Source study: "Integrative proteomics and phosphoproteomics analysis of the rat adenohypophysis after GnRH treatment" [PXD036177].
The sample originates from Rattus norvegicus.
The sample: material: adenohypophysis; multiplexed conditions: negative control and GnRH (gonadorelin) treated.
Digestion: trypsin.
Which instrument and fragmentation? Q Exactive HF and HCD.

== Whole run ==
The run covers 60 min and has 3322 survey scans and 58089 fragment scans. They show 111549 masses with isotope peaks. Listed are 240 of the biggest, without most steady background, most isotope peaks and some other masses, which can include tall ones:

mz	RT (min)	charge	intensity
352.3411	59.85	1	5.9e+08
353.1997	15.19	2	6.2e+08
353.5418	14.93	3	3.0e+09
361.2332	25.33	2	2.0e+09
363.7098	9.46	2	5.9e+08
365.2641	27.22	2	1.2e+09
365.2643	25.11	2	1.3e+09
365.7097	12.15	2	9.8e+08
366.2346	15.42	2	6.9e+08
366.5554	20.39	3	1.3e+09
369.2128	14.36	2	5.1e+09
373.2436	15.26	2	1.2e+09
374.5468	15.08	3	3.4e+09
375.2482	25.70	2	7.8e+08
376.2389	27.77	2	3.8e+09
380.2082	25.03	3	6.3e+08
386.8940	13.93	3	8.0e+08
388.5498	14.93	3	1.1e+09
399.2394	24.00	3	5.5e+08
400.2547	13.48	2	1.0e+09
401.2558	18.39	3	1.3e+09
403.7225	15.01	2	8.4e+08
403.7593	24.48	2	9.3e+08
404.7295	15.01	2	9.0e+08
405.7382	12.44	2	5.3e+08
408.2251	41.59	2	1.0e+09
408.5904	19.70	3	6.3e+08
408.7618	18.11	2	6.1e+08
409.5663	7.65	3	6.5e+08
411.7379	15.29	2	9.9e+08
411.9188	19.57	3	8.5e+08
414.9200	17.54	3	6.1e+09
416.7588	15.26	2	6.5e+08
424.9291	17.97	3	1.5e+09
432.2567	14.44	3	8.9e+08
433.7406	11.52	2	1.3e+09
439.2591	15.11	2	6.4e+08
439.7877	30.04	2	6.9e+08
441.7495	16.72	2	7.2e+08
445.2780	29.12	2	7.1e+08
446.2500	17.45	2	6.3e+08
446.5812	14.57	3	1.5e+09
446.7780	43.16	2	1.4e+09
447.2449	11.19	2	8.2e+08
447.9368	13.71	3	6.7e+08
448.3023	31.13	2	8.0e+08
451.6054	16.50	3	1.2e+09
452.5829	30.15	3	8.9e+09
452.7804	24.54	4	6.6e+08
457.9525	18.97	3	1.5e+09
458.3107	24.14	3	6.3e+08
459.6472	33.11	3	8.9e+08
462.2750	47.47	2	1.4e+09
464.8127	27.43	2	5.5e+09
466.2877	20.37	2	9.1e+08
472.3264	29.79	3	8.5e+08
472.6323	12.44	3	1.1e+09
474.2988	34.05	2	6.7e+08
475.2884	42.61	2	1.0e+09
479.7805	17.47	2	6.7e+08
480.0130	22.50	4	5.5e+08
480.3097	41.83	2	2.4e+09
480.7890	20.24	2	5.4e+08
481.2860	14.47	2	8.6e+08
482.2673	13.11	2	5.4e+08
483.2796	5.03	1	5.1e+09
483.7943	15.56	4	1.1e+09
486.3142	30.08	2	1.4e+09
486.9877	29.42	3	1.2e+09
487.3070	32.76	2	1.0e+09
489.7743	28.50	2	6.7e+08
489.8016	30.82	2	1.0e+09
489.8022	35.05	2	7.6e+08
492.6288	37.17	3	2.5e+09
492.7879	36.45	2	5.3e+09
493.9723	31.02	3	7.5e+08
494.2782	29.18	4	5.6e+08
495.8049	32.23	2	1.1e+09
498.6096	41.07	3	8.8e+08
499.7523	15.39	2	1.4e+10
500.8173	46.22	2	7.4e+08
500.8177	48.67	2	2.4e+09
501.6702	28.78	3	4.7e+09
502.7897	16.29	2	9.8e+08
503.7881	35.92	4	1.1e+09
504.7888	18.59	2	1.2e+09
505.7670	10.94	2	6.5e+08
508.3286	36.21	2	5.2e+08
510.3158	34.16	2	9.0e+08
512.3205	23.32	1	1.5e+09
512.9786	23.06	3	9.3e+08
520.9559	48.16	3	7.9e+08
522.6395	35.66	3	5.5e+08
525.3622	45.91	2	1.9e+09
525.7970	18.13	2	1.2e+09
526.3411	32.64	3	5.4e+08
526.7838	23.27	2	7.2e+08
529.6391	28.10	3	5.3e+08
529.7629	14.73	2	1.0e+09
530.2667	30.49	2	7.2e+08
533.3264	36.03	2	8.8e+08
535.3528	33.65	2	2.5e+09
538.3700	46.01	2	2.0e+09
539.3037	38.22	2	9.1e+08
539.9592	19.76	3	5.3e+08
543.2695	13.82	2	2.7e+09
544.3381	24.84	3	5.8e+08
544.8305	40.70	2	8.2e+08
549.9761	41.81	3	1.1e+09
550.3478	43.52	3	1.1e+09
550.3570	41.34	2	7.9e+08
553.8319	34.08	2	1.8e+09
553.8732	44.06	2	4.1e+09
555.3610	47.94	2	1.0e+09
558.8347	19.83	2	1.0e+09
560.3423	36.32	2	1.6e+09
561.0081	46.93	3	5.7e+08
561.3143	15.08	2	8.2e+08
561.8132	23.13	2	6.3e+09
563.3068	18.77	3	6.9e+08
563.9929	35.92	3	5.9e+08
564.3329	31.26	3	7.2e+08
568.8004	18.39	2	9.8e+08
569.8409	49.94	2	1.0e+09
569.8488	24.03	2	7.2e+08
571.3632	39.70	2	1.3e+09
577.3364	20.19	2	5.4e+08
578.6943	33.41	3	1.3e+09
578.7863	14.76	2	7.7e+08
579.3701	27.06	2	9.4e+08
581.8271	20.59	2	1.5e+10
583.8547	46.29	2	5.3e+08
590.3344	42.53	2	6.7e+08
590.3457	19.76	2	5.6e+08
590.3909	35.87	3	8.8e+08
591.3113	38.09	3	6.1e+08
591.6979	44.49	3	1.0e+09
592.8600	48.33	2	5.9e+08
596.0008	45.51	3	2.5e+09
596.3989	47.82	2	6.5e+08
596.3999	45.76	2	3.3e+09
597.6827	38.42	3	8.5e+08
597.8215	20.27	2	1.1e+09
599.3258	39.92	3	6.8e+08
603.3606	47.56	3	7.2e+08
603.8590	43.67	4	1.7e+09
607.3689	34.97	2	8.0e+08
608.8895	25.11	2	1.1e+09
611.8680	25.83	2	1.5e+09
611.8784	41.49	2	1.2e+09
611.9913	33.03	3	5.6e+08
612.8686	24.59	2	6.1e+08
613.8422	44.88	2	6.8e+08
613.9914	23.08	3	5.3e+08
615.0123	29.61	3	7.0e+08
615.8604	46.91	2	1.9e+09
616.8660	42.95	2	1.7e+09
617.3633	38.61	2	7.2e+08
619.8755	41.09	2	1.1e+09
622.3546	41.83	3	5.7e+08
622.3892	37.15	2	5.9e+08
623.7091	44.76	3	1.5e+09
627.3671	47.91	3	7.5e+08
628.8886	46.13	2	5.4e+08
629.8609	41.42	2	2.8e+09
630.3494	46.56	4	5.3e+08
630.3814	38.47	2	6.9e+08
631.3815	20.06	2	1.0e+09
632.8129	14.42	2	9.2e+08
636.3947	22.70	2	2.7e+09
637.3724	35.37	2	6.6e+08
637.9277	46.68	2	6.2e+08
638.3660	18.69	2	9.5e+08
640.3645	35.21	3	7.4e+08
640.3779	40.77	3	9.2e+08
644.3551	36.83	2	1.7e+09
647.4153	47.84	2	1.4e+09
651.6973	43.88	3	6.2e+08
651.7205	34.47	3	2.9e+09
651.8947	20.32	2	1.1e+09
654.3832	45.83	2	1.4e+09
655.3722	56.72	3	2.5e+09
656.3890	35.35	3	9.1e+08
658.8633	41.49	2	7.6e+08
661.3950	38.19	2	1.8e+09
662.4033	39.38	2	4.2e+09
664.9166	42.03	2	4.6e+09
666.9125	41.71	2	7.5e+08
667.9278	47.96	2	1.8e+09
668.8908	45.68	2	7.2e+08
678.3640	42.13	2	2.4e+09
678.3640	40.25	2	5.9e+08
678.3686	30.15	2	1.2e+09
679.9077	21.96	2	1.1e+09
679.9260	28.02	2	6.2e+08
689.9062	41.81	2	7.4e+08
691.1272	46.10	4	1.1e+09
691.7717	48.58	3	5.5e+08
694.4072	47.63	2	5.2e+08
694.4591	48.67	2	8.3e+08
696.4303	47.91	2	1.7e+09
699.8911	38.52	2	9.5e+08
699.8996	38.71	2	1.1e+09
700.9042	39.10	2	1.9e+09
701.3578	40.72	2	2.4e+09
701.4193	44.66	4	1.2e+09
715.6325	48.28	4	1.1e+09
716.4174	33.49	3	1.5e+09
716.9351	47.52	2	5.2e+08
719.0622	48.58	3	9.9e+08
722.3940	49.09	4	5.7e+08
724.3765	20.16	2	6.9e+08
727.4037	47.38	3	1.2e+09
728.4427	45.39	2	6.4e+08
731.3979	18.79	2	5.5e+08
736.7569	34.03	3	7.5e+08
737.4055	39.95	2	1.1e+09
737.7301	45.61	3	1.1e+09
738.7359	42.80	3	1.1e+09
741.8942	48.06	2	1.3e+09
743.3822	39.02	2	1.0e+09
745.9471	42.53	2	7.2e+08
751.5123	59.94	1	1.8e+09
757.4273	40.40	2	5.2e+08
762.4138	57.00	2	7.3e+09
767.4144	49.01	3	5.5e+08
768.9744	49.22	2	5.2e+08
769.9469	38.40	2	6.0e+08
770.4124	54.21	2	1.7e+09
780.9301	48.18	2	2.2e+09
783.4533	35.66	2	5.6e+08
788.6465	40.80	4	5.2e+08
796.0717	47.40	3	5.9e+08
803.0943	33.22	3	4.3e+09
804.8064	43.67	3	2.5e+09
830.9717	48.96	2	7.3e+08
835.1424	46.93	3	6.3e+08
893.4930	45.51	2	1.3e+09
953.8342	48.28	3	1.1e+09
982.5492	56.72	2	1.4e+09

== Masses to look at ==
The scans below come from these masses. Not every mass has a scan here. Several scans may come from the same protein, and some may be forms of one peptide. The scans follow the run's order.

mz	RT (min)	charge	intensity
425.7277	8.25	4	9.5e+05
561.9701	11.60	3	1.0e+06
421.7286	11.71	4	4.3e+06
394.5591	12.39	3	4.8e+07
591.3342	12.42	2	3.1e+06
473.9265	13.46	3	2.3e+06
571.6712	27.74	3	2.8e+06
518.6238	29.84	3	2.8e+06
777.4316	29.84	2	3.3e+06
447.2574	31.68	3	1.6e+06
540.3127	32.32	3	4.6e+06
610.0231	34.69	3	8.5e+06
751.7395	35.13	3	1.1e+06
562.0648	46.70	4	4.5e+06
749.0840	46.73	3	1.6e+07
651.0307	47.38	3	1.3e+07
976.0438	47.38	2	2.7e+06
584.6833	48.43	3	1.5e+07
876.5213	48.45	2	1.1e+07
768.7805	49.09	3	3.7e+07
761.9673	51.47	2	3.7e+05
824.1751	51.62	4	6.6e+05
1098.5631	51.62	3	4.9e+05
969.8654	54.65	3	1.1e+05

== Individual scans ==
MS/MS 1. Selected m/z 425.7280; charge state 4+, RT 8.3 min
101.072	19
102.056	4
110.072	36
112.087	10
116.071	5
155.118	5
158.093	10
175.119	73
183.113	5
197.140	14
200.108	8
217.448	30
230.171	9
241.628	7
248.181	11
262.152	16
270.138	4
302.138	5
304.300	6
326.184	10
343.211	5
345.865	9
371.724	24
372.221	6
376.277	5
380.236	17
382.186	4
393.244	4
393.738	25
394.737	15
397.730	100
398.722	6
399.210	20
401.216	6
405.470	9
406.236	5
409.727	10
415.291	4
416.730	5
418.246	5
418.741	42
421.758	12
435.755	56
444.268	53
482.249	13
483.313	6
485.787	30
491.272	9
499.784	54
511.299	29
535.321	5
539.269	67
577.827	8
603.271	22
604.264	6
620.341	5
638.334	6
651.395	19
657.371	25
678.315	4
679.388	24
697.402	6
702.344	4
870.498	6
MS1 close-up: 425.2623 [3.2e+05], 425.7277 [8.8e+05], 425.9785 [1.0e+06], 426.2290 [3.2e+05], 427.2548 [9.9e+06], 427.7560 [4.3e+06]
Peptide candidates:
* [+229.1629]-RLEGGQQVGM[+15.9949]HSR (very strong, 99%)
Annotation:
- 101.072: Imm-Q
- 102.056: Imm-E
- 110.072: Imm-H
- 112.087: Imm-R-17
- 158.093: y1-17
- 175.119: y1
- 200.108: y3^2
- 230.171: tag ion
- 262.152: y2
- 270.138: y5-64^2
- 302.138: y5^2
- 343.211: b4^2
- 371.724: b5^2
- 382.186: y3-17
- 399.210: y3
- 409.727: prec-64^4
- 435.755: b6^2
- 482.249: y4-64
- 491.272: b7-17^2
- 499.784: b7^2
- 539.269: y5-64
- 577.827: b9^2
- 603.271: y5
- 638.334: y6-64
- 702.344: y6
- 870.498: b6

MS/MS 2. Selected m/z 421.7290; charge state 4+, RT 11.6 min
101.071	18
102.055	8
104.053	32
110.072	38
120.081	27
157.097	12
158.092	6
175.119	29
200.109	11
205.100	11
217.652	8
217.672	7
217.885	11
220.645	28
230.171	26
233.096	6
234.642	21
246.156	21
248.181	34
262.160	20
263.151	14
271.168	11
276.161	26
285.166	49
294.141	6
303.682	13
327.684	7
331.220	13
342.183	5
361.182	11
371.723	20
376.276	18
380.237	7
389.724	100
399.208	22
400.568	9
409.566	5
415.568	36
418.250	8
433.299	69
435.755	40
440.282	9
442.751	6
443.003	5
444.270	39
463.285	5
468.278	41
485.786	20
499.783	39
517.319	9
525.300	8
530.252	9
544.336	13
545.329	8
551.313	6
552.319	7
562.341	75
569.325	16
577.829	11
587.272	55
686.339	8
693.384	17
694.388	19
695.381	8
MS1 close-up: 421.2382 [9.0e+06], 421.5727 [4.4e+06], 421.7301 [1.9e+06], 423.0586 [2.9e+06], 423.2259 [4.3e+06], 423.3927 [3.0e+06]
Relative to scan 1, this peptide measures about 16.00 Da lighter. The peaks in common include that scan's b5^2, b6^2, b7^2, b9^2, y1, y3 and y3^2. Shifted by that mass, divided by the ion's charge: that scan's y5 to 587.272, y5^2 to 294.141, y6 to 686.339.
Peptide candidates:
* [+229.1629]-RLEGGQQVGMHSR (very strong, 99%)
Annotation:
- 101.071: Imm-Q
- 102.055: Imm-E
- 104.053: Imm-M
- 110.072: Imm-H
- 158.092: y1-17
- 175.119: y1
- 200.109: y3^2
- 230.171: tag ion
- 294.141: y5^2
- 371.723: b5^2
- 399.208: y3
- 435.755: b6^2
- 499.783: b7^2
- 530.252: y4
- 577.829: b9^2
- 587.272: y5
- 686.339: y6

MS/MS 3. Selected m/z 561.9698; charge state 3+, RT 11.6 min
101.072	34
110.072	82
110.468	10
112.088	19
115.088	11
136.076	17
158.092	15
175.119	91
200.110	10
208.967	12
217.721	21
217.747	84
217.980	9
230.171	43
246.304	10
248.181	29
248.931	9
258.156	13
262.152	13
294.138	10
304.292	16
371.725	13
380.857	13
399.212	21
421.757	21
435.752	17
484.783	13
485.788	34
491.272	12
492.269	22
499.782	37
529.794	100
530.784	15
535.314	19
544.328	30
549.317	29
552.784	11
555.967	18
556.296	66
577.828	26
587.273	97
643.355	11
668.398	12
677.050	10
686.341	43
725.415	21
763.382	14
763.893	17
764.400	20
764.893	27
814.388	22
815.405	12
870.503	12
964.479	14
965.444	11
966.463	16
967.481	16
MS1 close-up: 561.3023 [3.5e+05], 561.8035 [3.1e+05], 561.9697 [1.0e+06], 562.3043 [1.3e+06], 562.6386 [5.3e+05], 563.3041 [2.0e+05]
The same neutral mass as scan 2, at another charge and at about the same time. Recurring here: scan 2's b7^2, b9^2, y1, y3, y3^2, y5, y5^2 and y6.
Peptide candidates:
* [+229.1629]-RLEGGQQVGMHSR (very strong, 99%)
Annotation:
- 101.072: Imm-Q
- 110.072: Imm-H
- 112.088: Imm-R-17
- 158.092: y1-17
- 175.119: y1
- 200.110: y3^2
- 230.171: tag ion
- 262.152: y2
- 294.138: y5^2
- 371.725: b5^2
- 399.212: y3
- 435.752: b6^2
- 491.272: b7-17^2
- 499.782: b7^2
- 549.317: b8^2
- 555.967: prec-18^3
- 556.296: prec-17^3
- 577.828: b9^2
- 587.273: y5
- 643.355: b10^2
- 668.398: b4-17
- 686.341: y6
- 725.415: b5-17
- 814.388: y7
- 870.503: b6

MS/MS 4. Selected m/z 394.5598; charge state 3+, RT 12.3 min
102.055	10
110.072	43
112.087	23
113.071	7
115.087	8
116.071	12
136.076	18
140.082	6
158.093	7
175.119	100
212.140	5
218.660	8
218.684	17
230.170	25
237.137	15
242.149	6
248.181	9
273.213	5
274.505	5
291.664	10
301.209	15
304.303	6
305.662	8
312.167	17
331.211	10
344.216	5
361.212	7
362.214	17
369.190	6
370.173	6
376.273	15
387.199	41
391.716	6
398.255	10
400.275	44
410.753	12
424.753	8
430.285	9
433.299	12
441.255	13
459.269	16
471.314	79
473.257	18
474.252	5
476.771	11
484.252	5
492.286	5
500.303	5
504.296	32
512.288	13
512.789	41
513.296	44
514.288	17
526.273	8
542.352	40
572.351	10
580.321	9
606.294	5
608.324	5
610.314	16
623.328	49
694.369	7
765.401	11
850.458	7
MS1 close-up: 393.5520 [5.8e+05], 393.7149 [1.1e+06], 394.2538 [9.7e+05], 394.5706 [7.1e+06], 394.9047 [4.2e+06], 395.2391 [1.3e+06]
Peptide candidates:
* [+229.1629]-NEHIQVGR (very strong, 98%)
Annotation:
- 102.055: Imm-E
- 110.072: Imm-H
- 112.087: Imm-R-17
- 158.093: y1-17
- 175.119: y1
- 230.170: tag ion
- 305.662: b3^2
- 331.211: y3
- 344.216: b1
- 441.255: y4-18
- 459.269: y4
- 473.257: b2
- 572.351: y5
- 610.314: b3

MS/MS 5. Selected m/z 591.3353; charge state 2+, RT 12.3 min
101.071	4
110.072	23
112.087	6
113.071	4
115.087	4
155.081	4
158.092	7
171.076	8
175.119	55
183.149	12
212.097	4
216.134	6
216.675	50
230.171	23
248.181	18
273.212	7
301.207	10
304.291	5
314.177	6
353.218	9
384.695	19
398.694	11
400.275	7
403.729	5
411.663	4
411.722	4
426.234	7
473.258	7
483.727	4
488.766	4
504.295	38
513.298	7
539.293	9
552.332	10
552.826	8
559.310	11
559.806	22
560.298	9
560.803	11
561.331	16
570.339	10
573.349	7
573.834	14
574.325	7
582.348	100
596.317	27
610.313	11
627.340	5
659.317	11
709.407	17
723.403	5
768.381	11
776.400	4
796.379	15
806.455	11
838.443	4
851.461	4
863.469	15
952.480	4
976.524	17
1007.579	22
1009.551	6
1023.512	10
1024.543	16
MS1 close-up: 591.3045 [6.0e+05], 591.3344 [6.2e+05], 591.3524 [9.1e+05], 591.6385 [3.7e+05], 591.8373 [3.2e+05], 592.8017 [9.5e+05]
The same neutral mass as scan 4, in a different charge state and at about the same time. Shared peaks include scan 4's b2, b3 and y1.
Peptide candidates:
* [+229.1629]-NEHIQVGR (very strong, 98%)
Annotation:
- 101.071: Imm-Q
- 110.072: Imm-H
- 112.087: Imm-R-17
- 158.092: y1-17
- 175.119: y1
- 230.171: tag ion
- 314.177: y3-17
- 426.234: b5^2
- 473.258: b2
- 610.313: b3
- 709.407: y6
- 723.403: b4
- 838.443: y7
- 851.461: b5

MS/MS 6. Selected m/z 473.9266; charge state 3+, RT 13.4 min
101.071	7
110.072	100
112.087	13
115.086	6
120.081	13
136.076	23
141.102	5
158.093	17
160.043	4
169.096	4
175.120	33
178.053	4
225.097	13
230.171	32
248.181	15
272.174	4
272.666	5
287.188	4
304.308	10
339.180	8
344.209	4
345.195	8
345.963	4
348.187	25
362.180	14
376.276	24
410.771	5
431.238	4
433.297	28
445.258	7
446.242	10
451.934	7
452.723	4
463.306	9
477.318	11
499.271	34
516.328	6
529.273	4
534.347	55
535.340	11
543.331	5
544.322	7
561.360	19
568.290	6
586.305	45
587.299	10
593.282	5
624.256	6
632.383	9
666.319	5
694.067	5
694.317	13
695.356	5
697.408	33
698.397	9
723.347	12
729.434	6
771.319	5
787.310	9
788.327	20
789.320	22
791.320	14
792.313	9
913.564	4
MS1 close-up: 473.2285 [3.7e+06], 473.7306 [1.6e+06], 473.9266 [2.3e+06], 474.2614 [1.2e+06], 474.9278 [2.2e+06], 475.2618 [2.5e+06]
Peptide candidates:
* [+229.1629]-GPDSHYGTK[+229.1629] (very strong, 99%)
Annotation:
- 110.072: Imm-H
- 136.076: Imm-Y
- 225.097: internal-SH
- 230.171: tag ion
- 287.188: b1
- 362.180: b5^2
- 376.276: y1
- 477.318: y2
- 499.271: b3
- 516.328: y3-18
- 534.347: y3
- 568.290: b4-18
- 586.305: b4
- 697.408: y4

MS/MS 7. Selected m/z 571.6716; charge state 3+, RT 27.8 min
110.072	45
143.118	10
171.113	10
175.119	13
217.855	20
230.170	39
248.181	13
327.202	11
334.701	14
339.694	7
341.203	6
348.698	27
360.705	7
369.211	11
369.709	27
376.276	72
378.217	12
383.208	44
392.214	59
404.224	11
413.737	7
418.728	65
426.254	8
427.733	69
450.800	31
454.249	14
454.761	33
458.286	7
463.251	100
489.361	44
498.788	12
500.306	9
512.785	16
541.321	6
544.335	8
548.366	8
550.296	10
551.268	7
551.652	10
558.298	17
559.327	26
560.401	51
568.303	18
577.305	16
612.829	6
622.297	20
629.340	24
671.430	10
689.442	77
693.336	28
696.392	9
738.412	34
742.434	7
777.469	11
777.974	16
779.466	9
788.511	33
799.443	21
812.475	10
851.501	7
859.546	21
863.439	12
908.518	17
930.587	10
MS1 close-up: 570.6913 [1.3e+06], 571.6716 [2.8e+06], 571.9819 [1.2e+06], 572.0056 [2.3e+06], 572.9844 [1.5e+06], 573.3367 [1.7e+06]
Peptide candidates:
* [+229.1629]-EVTHSAAVEALK[+229.1629] (very strong, 99%)
Annotation:
- 110.072: Imm-H
- 143.118: internal-AV-28
- 171.113: internal-AV
- 230.170: tag ion
- 339.694: b4-18^2
- 348.698: b4^2
- 376.276: y1
- 383.208: b5-18^2
- 392.214: b5^2
- 418.728: b6-18^2
- 427.733: b6^2
- 454.249: b7-18^2
- 458.286: b2
- 463.251: b7^2
- 489.361: y2
- 500.306: y8-18^2
- 512.785: b8^2
- 541.321: b3-18
- 559.327: b3
- 560.401: y3
- 568.303: b9-18^2
- 577.305: b9^2
- 612.829: b10^2
- 671.430: y4-18
- 689.442: y4
- 696.392: b4
- 788.511: y5
- 859.546: y6
- 930.587: y7
Further peaks fit a co-eluting peptide: [+229.1629]-HGGSLGLGLAAM[+15.9949]GTAR/3 at m/z 571.98, with y1 175.119, y4 404.224, y6 622.297, y7 693.336, b6 738.412, b7 851.501, y9 863.439, b8 908.518

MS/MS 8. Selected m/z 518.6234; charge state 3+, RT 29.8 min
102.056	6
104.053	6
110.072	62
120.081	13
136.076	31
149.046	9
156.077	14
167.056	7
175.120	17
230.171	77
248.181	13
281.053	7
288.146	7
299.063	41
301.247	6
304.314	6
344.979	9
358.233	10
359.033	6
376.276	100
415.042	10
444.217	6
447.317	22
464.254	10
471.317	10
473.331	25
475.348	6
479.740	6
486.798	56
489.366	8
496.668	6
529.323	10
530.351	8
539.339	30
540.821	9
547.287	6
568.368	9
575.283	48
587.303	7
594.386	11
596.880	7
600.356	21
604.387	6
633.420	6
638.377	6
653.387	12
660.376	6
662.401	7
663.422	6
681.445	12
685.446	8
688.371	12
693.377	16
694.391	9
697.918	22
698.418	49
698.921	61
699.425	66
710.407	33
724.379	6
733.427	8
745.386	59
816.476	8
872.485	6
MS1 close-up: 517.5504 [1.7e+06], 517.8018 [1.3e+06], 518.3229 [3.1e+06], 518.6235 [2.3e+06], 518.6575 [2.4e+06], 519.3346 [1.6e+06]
Peptide candidates:
* [+229.1629]-C[+57.0215]GQLGVGNYK[+229.1629] (very strong, 99%)
Annotation:
- 136.076: Imm-Y
- 230.171: tag ion
- 376.276: y1
- 539.339: y2
- 547.287: a3
- 575.283: b3
- 653.387: y3
- 660.376: a4
- 688.371: b4
- 693.377: y4-17
- 710.407: y4
- 745.386: b5

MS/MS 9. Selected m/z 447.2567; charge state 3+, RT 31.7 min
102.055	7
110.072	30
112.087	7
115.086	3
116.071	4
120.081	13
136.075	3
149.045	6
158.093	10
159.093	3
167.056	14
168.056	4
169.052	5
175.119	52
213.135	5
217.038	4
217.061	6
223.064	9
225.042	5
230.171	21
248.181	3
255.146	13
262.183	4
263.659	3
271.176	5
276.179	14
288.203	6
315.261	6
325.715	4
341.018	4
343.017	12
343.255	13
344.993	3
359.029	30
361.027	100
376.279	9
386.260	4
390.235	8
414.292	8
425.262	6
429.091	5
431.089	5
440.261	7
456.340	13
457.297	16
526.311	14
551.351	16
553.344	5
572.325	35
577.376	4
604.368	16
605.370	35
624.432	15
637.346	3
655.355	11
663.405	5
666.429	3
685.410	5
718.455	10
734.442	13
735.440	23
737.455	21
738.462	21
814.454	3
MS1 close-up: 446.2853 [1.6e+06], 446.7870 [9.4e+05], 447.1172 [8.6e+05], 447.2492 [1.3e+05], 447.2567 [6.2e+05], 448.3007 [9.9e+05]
Peptide candidates:
* [+229.1629]-INDLETHLR (very strong, 99%)
Annotation:
- 102.055: Imm-E
- 110.072: Imm-H
- 112.087: Imm-R-17
- 158.093: y1-17
- 175.119: y1
- 213.135: y3^2
- 230.171: tag ion
- 255.146: y4-17^2
- 263.659: y4^2
- 271.176: y2-17
- 288.203: y2
- 315.261: a1
- 343.255: b1
- 425.262: y3
- 457.297: b2
- 526.311: y4
- 572.325: b3
- 637.346: y5-18
- 655.355: y5
- 685.410: b4
- 814.454: b5

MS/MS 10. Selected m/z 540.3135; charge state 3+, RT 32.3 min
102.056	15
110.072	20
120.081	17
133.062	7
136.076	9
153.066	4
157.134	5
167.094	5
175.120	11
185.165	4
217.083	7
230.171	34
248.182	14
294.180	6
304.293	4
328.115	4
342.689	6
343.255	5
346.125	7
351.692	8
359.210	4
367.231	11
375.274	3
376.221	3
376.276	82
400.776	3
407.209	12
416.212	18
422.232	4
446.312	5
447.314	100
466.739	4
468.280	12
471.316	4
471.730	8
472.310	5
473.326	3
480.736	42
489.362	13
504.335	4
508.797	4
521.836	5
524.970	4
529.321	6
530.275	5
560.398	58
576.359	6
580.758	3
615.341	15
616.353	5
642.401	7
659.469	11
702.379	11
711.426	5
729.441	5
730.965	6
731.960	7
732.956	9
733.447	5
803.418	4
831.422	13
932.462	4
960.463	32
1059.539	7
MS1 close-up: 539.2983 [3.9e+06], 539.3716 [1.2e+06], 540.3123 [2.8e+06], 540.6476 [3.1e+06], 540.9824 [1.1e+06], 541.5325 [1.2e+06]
Peptide candidates:
* [+229.1629]-HTFSEEVLAK[+229.1629] (very strong, 99%)
Annotation:
- 102.056: Imm-E
- 110.072: Imm-H
- 120.081: Imm-F
- 217.083: internal-SE
- 230.171: tag ion
- 328.115: internal-SEE-18
- 342.689: b4-18^2
- 346.125: internal-SEE
- 351.692: b4^2
- 367.231: b1
- 376.276: y1
- 407.209: b5-18^2
- 416.212: b5^2
- 447.314: y2
- 468.280: b2
- 471.730: b6-18^2
- 480.736: b6^2
- 530.275: b7^2
- 560.398: y3
- 615.341: b3
- 659.469: y4
- 702.379: b4
- 831.422: b5
- 960.463: b6
- 1059.539: b7

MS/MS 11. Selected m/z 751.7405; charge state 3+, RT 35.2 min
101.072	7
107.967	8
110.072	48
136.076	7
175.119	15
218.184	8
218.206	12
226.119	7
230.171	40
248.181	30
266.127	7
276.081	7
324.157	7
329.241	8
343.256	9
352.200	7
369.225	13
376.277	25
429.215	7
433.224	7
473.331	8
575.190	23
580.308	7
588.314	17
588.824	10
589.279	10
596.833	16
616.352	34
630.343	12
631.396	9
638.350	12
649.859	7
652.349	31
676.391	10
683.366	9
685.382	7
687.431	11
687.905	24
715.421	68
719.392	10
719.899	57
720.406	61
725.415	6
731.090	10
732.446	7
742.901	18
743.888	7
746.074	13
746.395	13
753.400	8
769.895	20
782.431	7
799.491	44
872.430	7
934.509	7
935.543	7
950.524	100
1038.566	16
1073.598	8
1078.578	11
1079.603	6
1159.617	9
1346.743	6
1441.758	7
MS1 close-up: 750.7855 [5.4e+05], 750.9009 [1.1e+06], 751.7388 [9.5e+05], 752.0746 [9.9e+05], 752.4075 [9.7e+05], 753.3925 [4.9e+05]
Peptide candidates:
* [+229.1629]-VASEVPPEHQPAVGAWPPR (very strong, 99%)
Annotation:
- 101.072: Imm-Q
- 110.072: Imm-H
- 175.119: y1
- 230.171: tag ion
- 324.157: internal-PPE
- 329.241: b1
- 352.200: y3-17
- 369.225: y3
- 588.314: b9^2
- 616.352: b4
- 652.349: b10^2
- 683.366: y6
- 715.421: b5
- 746.074: prec-17^3
- 769.895: y14^2
- 782.431: y7
- 950.524: y9
- 1038.566: b8
- 1078.578: y10
- 1441.758: y13

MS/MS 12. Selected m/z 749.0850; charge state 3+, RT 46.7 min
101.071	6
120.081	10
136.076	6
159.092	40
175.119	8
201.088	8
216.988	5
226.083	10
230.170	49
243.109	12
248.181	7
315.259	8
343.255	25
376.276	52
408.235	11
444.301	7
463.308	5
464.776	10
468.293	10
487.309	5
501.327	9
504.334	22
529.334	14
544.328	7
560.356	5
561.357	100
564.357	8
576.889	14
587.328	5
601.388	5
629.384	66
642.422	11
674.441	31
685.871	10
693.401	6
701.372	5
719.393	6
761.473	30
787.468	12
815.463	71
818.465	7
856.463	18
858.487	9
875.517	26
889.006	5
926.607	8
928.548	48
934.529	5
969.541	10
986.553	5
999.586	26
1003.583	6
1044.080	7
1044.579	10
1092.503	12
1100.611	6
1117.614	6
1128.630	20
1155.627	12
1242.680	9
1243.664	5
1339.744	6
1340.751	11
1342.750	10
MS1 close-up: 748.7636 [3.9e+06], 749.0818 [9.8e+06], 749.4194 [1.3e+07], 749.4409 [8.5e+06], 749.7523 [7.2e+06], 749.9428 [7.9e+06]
Peptide candidates:
* [+229.1629]-TLGQWIAENQNSLGQK[+229.1629] (very strong, 98%)
Annotation:
- 101.071: Imm-Q
- 159.092: Imm-W
- 201.088: internal-AE
- 230.170: tag ion
- 243.109: internal-NQ
- 376.276: y1
- 444.301: b2
- 487.309: y2-17
- 501.327: b3
- 504.334: y2
- 544.328: y3-17
- 561.357: y3
- 601.388: a4
- 629.384: b4
- 674.441: y4
- 761.473: y5
- 787.468: a5
- 815.463: b5
- 858.487: y6-17
- 875.517: y6
- 928.548: b6
- 986.553: y7-17
- 999.586: b7
- 1003.583: y7
- 1117.614: y8
- 1128.630: b8
- 1242.680: b9
Further peaks fit a co-eluting peptide: [+229.1629]-LWIYETSK[+229.1629]/2 at m/z 749.44, with y2 463.308, b2 529.334, y3 564.357, b3 642.422, y4 693.401, y5 856.463, b5 934.529, y7 1155.627

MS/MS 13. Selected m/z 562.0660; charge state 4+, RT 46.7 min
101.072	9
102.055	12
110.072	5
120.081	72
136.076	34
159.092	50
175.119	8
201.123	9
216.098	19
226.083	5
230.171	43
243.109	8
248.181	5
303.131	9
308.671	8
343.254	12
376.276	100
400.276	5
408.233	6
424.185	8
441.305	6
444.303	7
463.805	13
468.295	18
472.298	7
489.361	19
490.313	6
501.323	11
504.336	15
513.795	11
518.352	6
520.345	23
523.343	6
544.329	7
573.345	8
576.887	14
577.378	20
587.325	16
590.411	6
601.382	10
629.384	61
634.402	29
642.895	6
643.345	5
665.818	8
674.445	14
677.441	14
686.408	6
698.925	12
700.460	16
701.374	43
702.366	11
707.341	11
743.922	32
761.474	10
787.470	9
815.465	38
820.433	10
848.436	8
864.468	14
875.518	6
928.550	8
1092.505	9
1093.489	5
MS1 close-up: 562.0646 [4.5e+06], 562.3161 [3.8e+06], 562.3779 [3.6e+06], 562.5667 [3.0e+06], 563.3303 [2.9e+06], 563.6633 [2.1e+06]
The same neutral mass as scan 12, in a different charge state and at about the same time. Shared peaks include scan 12's b4, b5, b6, y1, y2, y4, y5 and y6.
Peptide candidates:
* [+229.1629]-TLGQWIAENQNSLGQK[+229.1629] (very strong, 99%)
Annotation:
- 101.072: Imm-Q
- 102.055: Imm-E
- 159.092: Imm-W
- 230.171: tag ion
- 376.276: y1
- 444.303: b2
- 501.323: b3
- 504.336: y2
- 544.329: y3-17
- 629.384: b4
- 674.445: y4
- 761.474: y5
- 787.470: a5
- 815.465: b5
- 875.518: y6
- 928.550: b6

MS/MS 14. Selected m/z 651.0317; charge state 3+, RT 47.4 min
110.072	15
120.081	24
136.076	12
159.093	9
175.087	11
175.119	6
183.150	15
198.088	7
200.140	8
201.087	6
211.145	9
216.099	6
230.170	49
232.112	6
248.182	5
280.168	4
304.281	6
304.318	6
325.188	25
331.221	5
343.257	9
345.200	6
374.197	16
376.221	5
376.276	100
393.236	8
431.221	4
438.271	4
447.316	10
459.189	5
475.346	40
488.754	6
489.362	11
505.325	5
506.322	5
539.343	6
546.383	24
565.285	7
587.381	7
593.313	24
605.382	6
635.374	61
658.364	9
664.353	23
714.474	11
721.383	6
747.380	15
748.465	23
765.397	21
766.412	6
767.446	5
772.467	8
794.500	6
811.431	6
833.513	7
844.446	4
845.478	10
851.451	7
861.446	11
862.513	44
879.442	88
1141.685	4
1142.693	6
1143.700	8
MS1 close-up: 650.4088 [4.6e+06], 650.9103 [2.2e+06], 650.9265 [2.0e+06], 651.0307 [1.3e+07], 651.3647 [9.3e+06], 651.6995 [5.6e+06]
Peptide candidates:
* [+229.1629]-TFDATNPLNLC[+57.0215]VK[+229.1629] (very strong, 99%)
Annotation:
- 120.081: Imm-F
- 183.150: internal-PL-28
- 198.088: internal-TN-18
- 211.145: internal-PL
- 216.099: internal-TN
- 230.170: tag ion
- 325.188: internal-NPL
- 331.221: b1
- 376.276: y1
- 438.271: internal-PLNL
- 475.346: y2
- 593.313: b3
- 635.374: y3
- 664.353: b4
- 747.380: b5-18
- 748.465: y4
- 765.397: b5
- 845.478: y5-17
- 851.451: a6
- 861.446: b6-18
- 862.513: y5
- 879.442: b6

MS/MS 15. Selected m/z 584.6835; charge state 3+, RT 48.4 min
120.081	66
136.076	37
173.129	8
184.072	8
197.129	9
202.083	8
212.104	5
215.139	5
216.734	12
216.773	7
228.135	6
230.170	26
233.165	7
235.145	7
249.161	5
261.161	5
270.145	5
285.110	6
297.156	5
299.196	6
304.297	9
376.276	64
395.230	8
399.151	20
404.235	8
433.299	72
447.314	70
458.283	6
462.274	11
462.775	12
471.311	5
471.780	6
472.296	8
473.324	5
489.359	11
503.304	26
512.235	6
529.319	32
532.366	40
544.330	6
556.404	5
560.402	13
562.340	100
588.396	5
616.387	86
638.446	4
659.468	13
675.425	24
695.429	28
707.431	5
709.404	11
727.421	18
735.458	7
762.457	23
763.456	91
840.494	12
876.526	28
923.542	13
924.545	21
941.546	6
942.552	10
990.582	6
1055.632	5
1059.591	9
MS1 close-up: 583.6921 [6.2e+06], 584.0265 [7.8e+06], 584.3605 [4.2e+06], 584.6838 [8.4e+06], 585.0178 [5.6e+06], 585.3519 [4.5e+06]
Peptide candidates:
* [+229.1629]-SSVLFLNSLDAK[+229.1629] (very strong, 99%)
Annotation:
- 120.081: Imm-F
- 184.072: internal-NS-18
- 202.083: internal-NS
- 228.135: internal-LN
- 230.170: tag ion
- 233.165: internal-LF-28
- 261.161: internal-LF
- 376.276: y1
- 404.235: b2
- 447.314: y2
- 503.304: b3
- 544.330: y3-18
- 562.340: y3
- 588.396: a4
- 616.387: b4
- 675.425: y4
- 735.458: a5
- 762.457: y5
- 763.456: b5
- 876.526: prec^2
- 990.582: b7
Further peaks fit a co-eluting peptide: [+229.1629]-DIAPTLTLYVGK[+229.1629]/3 at m/z 583.69, with y2 433.299, b2 458.283, b3 529.319, y3 532.366, y4 695.429, b5 727.421, b7 941.546

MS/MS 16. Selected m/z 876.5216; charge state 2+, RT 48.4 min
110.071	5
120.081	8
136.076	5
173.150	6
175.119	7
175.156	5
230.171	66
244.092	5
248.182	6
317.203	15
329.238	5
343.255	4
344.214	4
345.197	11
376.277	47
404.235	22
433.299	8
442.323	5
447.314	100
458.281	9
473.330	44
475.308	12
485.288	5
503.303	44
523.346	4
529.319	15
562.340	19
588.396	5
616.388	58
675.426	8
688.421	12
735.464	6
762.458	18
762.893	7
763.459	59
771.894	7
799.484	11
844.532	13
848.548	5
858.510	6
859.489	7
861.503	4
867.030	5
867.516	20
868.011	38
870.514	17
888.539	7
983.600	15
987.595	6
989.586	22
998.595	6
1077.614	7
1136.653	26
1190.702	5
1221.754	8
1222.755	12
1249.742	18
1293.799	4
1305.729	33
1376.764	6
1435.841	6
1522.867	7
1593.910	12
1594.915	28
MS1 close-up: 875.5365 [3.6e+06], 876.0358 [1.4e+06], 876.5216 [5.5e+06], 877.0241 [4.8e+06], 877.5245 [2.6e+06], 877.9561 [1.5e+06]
The same neutral mass as scan 15, at another charge and at about the same time. Shared peaks include scan 15's b3, b4, b5, y1, y2, y3, y4 and y5.
Peptide candidates:
* [+229.1629]-SSVLFLNSLDAK[+229.1629] (very strong, 99%)
Annotation:
- 120.081: Imm-F
- 230.171: tag ion
- 317.203: b1
- 376.277: y1
- 404.235: b2
- 447.314: y2
- 475.308: a3
- 503.303: b3
- 562.340: y3
- 588.396: a4
- 616.388: b4
- 675.426: y4
- 735.464: a5
- 762.458: y5
- 763.459: b5
- 867.516: prec-18^2
- 868.011: prec-17^2
- 989.586: y7
- 1077.614: b8
- 1136.653: y8
- 1190.702: b9
- 1249.742: y9
- 1305.729: b10
- 1376.764: b11
- 1435.841: y11

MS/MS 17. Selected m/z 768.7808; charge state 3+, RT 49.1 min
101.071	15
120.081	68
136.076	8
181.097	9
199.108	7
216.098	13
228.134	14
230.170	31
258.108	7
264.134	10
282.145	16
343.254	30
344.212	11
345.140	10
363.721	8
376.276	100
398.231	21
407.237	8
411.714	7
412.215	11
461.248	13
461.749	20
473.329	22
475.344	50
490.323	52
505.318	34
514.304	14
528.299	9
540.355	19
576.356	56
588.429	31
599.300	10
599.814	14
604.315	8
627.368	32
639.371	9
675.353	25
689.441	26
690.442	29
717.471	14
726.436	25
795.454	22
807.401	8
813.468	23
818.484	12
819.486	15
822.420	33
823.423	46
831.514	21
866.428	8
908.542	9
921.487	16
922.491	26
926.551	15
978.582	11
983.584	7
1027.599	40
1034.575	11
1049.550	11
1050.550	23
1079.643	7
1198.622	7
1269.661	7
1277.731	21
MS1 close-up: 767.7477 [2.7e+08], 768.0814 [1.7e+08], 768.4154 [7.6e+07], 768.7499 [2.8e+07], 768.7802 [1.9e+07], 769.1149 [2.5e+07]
Peptide candidates:
* [+229.1629]-NPSVVSLTPTTFNELVK[+229.1629] (very strong, 99%)
Annotation:
- 120.081: Imm-F
- 230.170: tag ion
- 344.212: b1
- 376.276: y1
- 475.344: y2
- 528.299: b3
- 588.429: y3
- 627.368: b4
- 639.371: y9^2
- 717.471: y4
- 726.436: b5
- 795.454: b6-18
- 813.468: b6
- 831.514: y5
- 908.542: b7-18
- 926.551: b7
- 978.582: y6
- 1027.599: b8
- 1277.731: y9
Further peaks fit a co-eluting peptide: [+229.1629]-STGEAFVQFASQEIAEK[+229.1629]/3 at m/z 767.41, with y2 505.318, y3 576.356, b4 604.315, b5 675.353, y4 689.441, y5 818.484, b6 822.420, b7 921.487, b8 1049.550

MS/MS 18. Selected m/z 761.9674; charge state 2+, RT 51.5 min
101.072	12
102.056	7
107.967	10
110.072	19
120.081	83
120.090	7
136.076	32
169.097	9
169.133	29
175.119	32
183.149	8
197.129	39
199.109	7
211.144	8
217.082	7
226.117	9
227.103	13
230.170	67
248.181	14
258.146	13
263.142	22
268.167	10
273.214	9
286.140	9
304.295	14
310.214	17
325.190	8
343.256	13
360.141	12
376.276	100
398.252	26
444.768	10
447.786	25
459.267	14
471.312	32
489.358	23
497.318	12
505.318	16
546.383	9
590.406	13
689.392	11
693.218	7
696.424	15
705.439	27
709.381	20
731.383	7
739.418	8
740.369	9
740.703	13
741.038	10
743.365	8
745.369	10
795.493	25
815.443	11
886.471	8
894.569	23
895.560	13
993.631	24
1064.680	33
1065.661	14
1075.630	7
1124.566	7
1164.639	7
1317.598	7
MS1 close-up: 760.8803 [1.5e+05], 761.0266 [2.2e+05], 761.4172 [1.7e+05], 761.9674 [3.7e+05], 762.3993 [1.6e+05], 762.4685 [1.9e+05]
Peptide candidates: unknown

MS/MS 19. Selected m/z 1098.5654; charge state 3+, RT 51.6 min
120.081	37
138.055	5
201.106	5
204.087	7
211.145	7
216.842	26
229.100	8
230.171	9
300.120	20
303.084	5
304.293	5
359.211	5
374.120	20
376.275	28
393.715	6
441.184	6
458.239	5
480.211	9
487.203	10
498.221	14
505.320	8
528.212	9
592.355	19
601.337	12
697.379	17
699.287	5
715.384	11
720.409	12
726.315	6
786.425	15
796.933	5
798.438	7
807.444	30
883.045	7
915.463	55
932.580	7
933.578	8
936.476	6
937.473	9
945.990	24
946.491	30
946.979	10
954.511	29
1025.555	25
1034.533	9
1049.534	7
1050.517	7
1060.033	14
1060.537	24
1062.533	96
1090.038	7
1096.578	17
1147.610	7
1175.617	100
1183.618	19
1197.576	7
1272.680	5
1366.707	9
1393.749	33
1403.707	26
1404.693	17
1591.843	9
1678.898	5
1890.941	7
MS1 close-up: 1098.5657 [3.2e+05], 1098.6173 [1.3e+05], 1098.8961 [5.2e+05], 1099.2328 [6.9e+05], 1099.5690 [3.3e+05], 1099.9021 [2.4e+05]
Peptide candidates:
* [+229.1629]-ELENAEFIPMPDSPTPLSAAFSQSEK[+229.1629] (very strong, 99%)
Annotation:
- 120.081: Imm-F
- 201.106: internal-PM-28
- 211.145: internal-IP
- 229.100: internal-PM
- 230.171: tag ion
- 300.120: internal-PDS
- 359.211: b1
- 376.275: y1
- 441.184: internal-PMPD
- 498.221: internal-PDSPT
- 505.320: y2
- 528.212: internal-PMPDS
- 592.355: y3
- 601.337: b3
- 697.379: y11^2
- 715.384: b4
- 720.409: y4
- 786.425: b5
- 807.444: y5
- 915.463: b6
- 937.473: y6-17
- 945.990: y16^2
- 946.491: y16^2 iso1
- 954.511: y6
- 1025.555: y7
- 1034.533: a7
- 1060.033: y18^2
- 1060.537: y18^2 iso1
- 1062.533: b7
- 1096.578: y8
- 1175.617: b8
- 1183.618: y9
- 1272.680: b9
- 1393.749: y11
- 1403.707: b10
- 1591.843: y13
- 1678.898: y14

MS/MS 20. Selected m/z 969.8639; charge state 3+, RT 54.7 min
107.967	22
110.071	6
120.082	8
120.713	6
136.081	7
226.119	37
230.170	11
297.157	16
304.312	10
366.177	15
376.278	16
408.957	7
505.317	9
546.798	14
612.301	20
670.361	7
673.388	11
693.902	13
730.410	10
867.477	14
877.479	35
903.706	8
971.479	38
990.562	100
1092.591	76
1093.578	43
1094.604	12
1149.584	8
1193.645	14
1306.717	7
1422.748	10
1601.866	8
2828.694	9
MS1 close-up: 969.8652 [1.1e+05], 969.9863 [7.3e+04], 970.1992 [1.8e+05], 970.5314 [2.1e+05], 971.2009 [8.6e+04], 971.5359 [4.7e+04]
Peptide candidates:
* [+229.1629]-SWGLGFLPQASIDLTPQTFNEK[+229.1629] (strong, 90%)
Annotation:
- 120.082: Imm-F
- 226.119: internal-PQ
- 230.170: tag ion
- 297.157: internal-PQA
- 376.278: y1
- 505.317: y2
- 546.798: y7^2
- 612.301: internal-PQASID
- 673.388: b4
- 730.410: b5
- 867.477: y5
- 877.479: b6
- 990.562: b7
- 1092.591: y7
- 1193.645: y8
- 1306.717: y9
- 1601.866: b13

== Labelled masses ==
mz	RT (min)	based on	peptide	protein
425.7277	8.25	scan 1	[+229.1629]-RLEGGQQVGM[+15.9949]HSR	Nek9
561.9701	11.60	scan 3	[+229.1629]-RLEGGQQVGMHSR	Nek9
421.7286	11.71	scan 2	[+229.1629]-RLEGGQQVGMHSR	Nek9
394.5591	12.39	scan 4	[+229.1629]-NEHIQVGR	Dnajc10
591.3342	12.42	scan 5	[+229.1629]-NEHIQVGR	Dnajc10
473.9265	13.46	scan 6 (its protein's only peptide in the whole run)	[+229.1629]-GPDSHYGTK[+229.1629]	Btbd2 (rests on one peptide)
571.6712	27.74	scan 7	[+229.1629]-EVTHSAAVEALK[+229.1629]	Dlg4
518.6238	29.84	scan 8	[+229.1629]-C[+57.0215]GQLGVGNYK[+229.1629]	Nek9
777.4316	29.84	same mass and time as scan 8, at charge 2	[+229.1629]-C[+57.0215]GQLGVGNYK[+229.1629]	Nek9
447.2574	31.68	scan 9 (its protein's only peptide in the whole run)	[+229.1629]-INDLETHLR	Cep290 (rests on one peptide)
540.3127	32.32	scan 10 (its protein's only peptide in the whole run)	[+229.1629]-HTFSEEVLAK[+229.1629]	Ptcd2 (rests on one peptide)
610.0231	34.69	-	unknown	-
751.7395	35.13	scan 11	[+229.1629]-VASEVPPEHQPAVGAWPPR	Nek9
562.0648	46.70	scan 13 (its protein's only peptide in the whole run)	[+229.1629]-TLGQWIAENQNSLGQK[+229.1629]	Mpi (rests on one peptide)
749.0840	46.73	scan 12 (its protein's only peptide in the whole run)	[+229.1629]-TLGQWIAENQNSLGQK[+229.1629]	Mpi (rests on one peptide)
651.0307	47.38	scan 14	[+229.1629]-TFDATNPLNLC[+57.0215]VK[+229.1629]	Nek9
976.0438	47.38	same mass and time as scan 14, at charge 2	[+229.1629]-TFDATNPLNLC[+57.0215]VK[+229.1629]	Nek9
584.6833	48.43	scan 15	[+229.1629]-SSVLFLNSLDAK[+229.1629]	Dnajc10
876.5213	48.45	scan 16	[+229.1629]-SSVLFLNSLDAK[+229.1629]	Dnajc10
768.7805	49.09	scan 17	[+229.1629]-NPSVVSLTPTTFNELVK[+229.1629]	Dnajc10
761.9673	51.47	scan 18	unknown	-
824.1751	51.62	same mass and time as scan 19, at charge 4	[+229.1629]-ELENAEFIPMPDSPTPLSAAFSQSEK[+229.1629]	Nek9
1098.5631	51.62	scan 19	[+229.1629]-ELENAEFIPMPDSPTPLSAAFSQSEK[+229.1629]	Nek9
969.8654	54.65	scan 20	[+229.1629]-SWGLGFLPQASIDLTPQTFNEK[+229.1629]	Dnajc10

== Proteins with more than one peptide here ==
- Scans 1, 2, 3, 8, 11, 14 and 19: 5 peptides of Serine/threonine-protein kinase Nek9 (Nek9, A0A8I6AQL7). These scans cover residues 249-261, 625-634, 814-839, 852-870 and 930-942 of its 976 residues.
- Scans 4, 5, 15, 16, 17 and 20: 4 peptides of DnaJ homolog subfamily C member 10 (Dnajc10, Q498R3). These scans cover residues 326-337, 393-400, 555-571 and 662-683 of its 793 residues.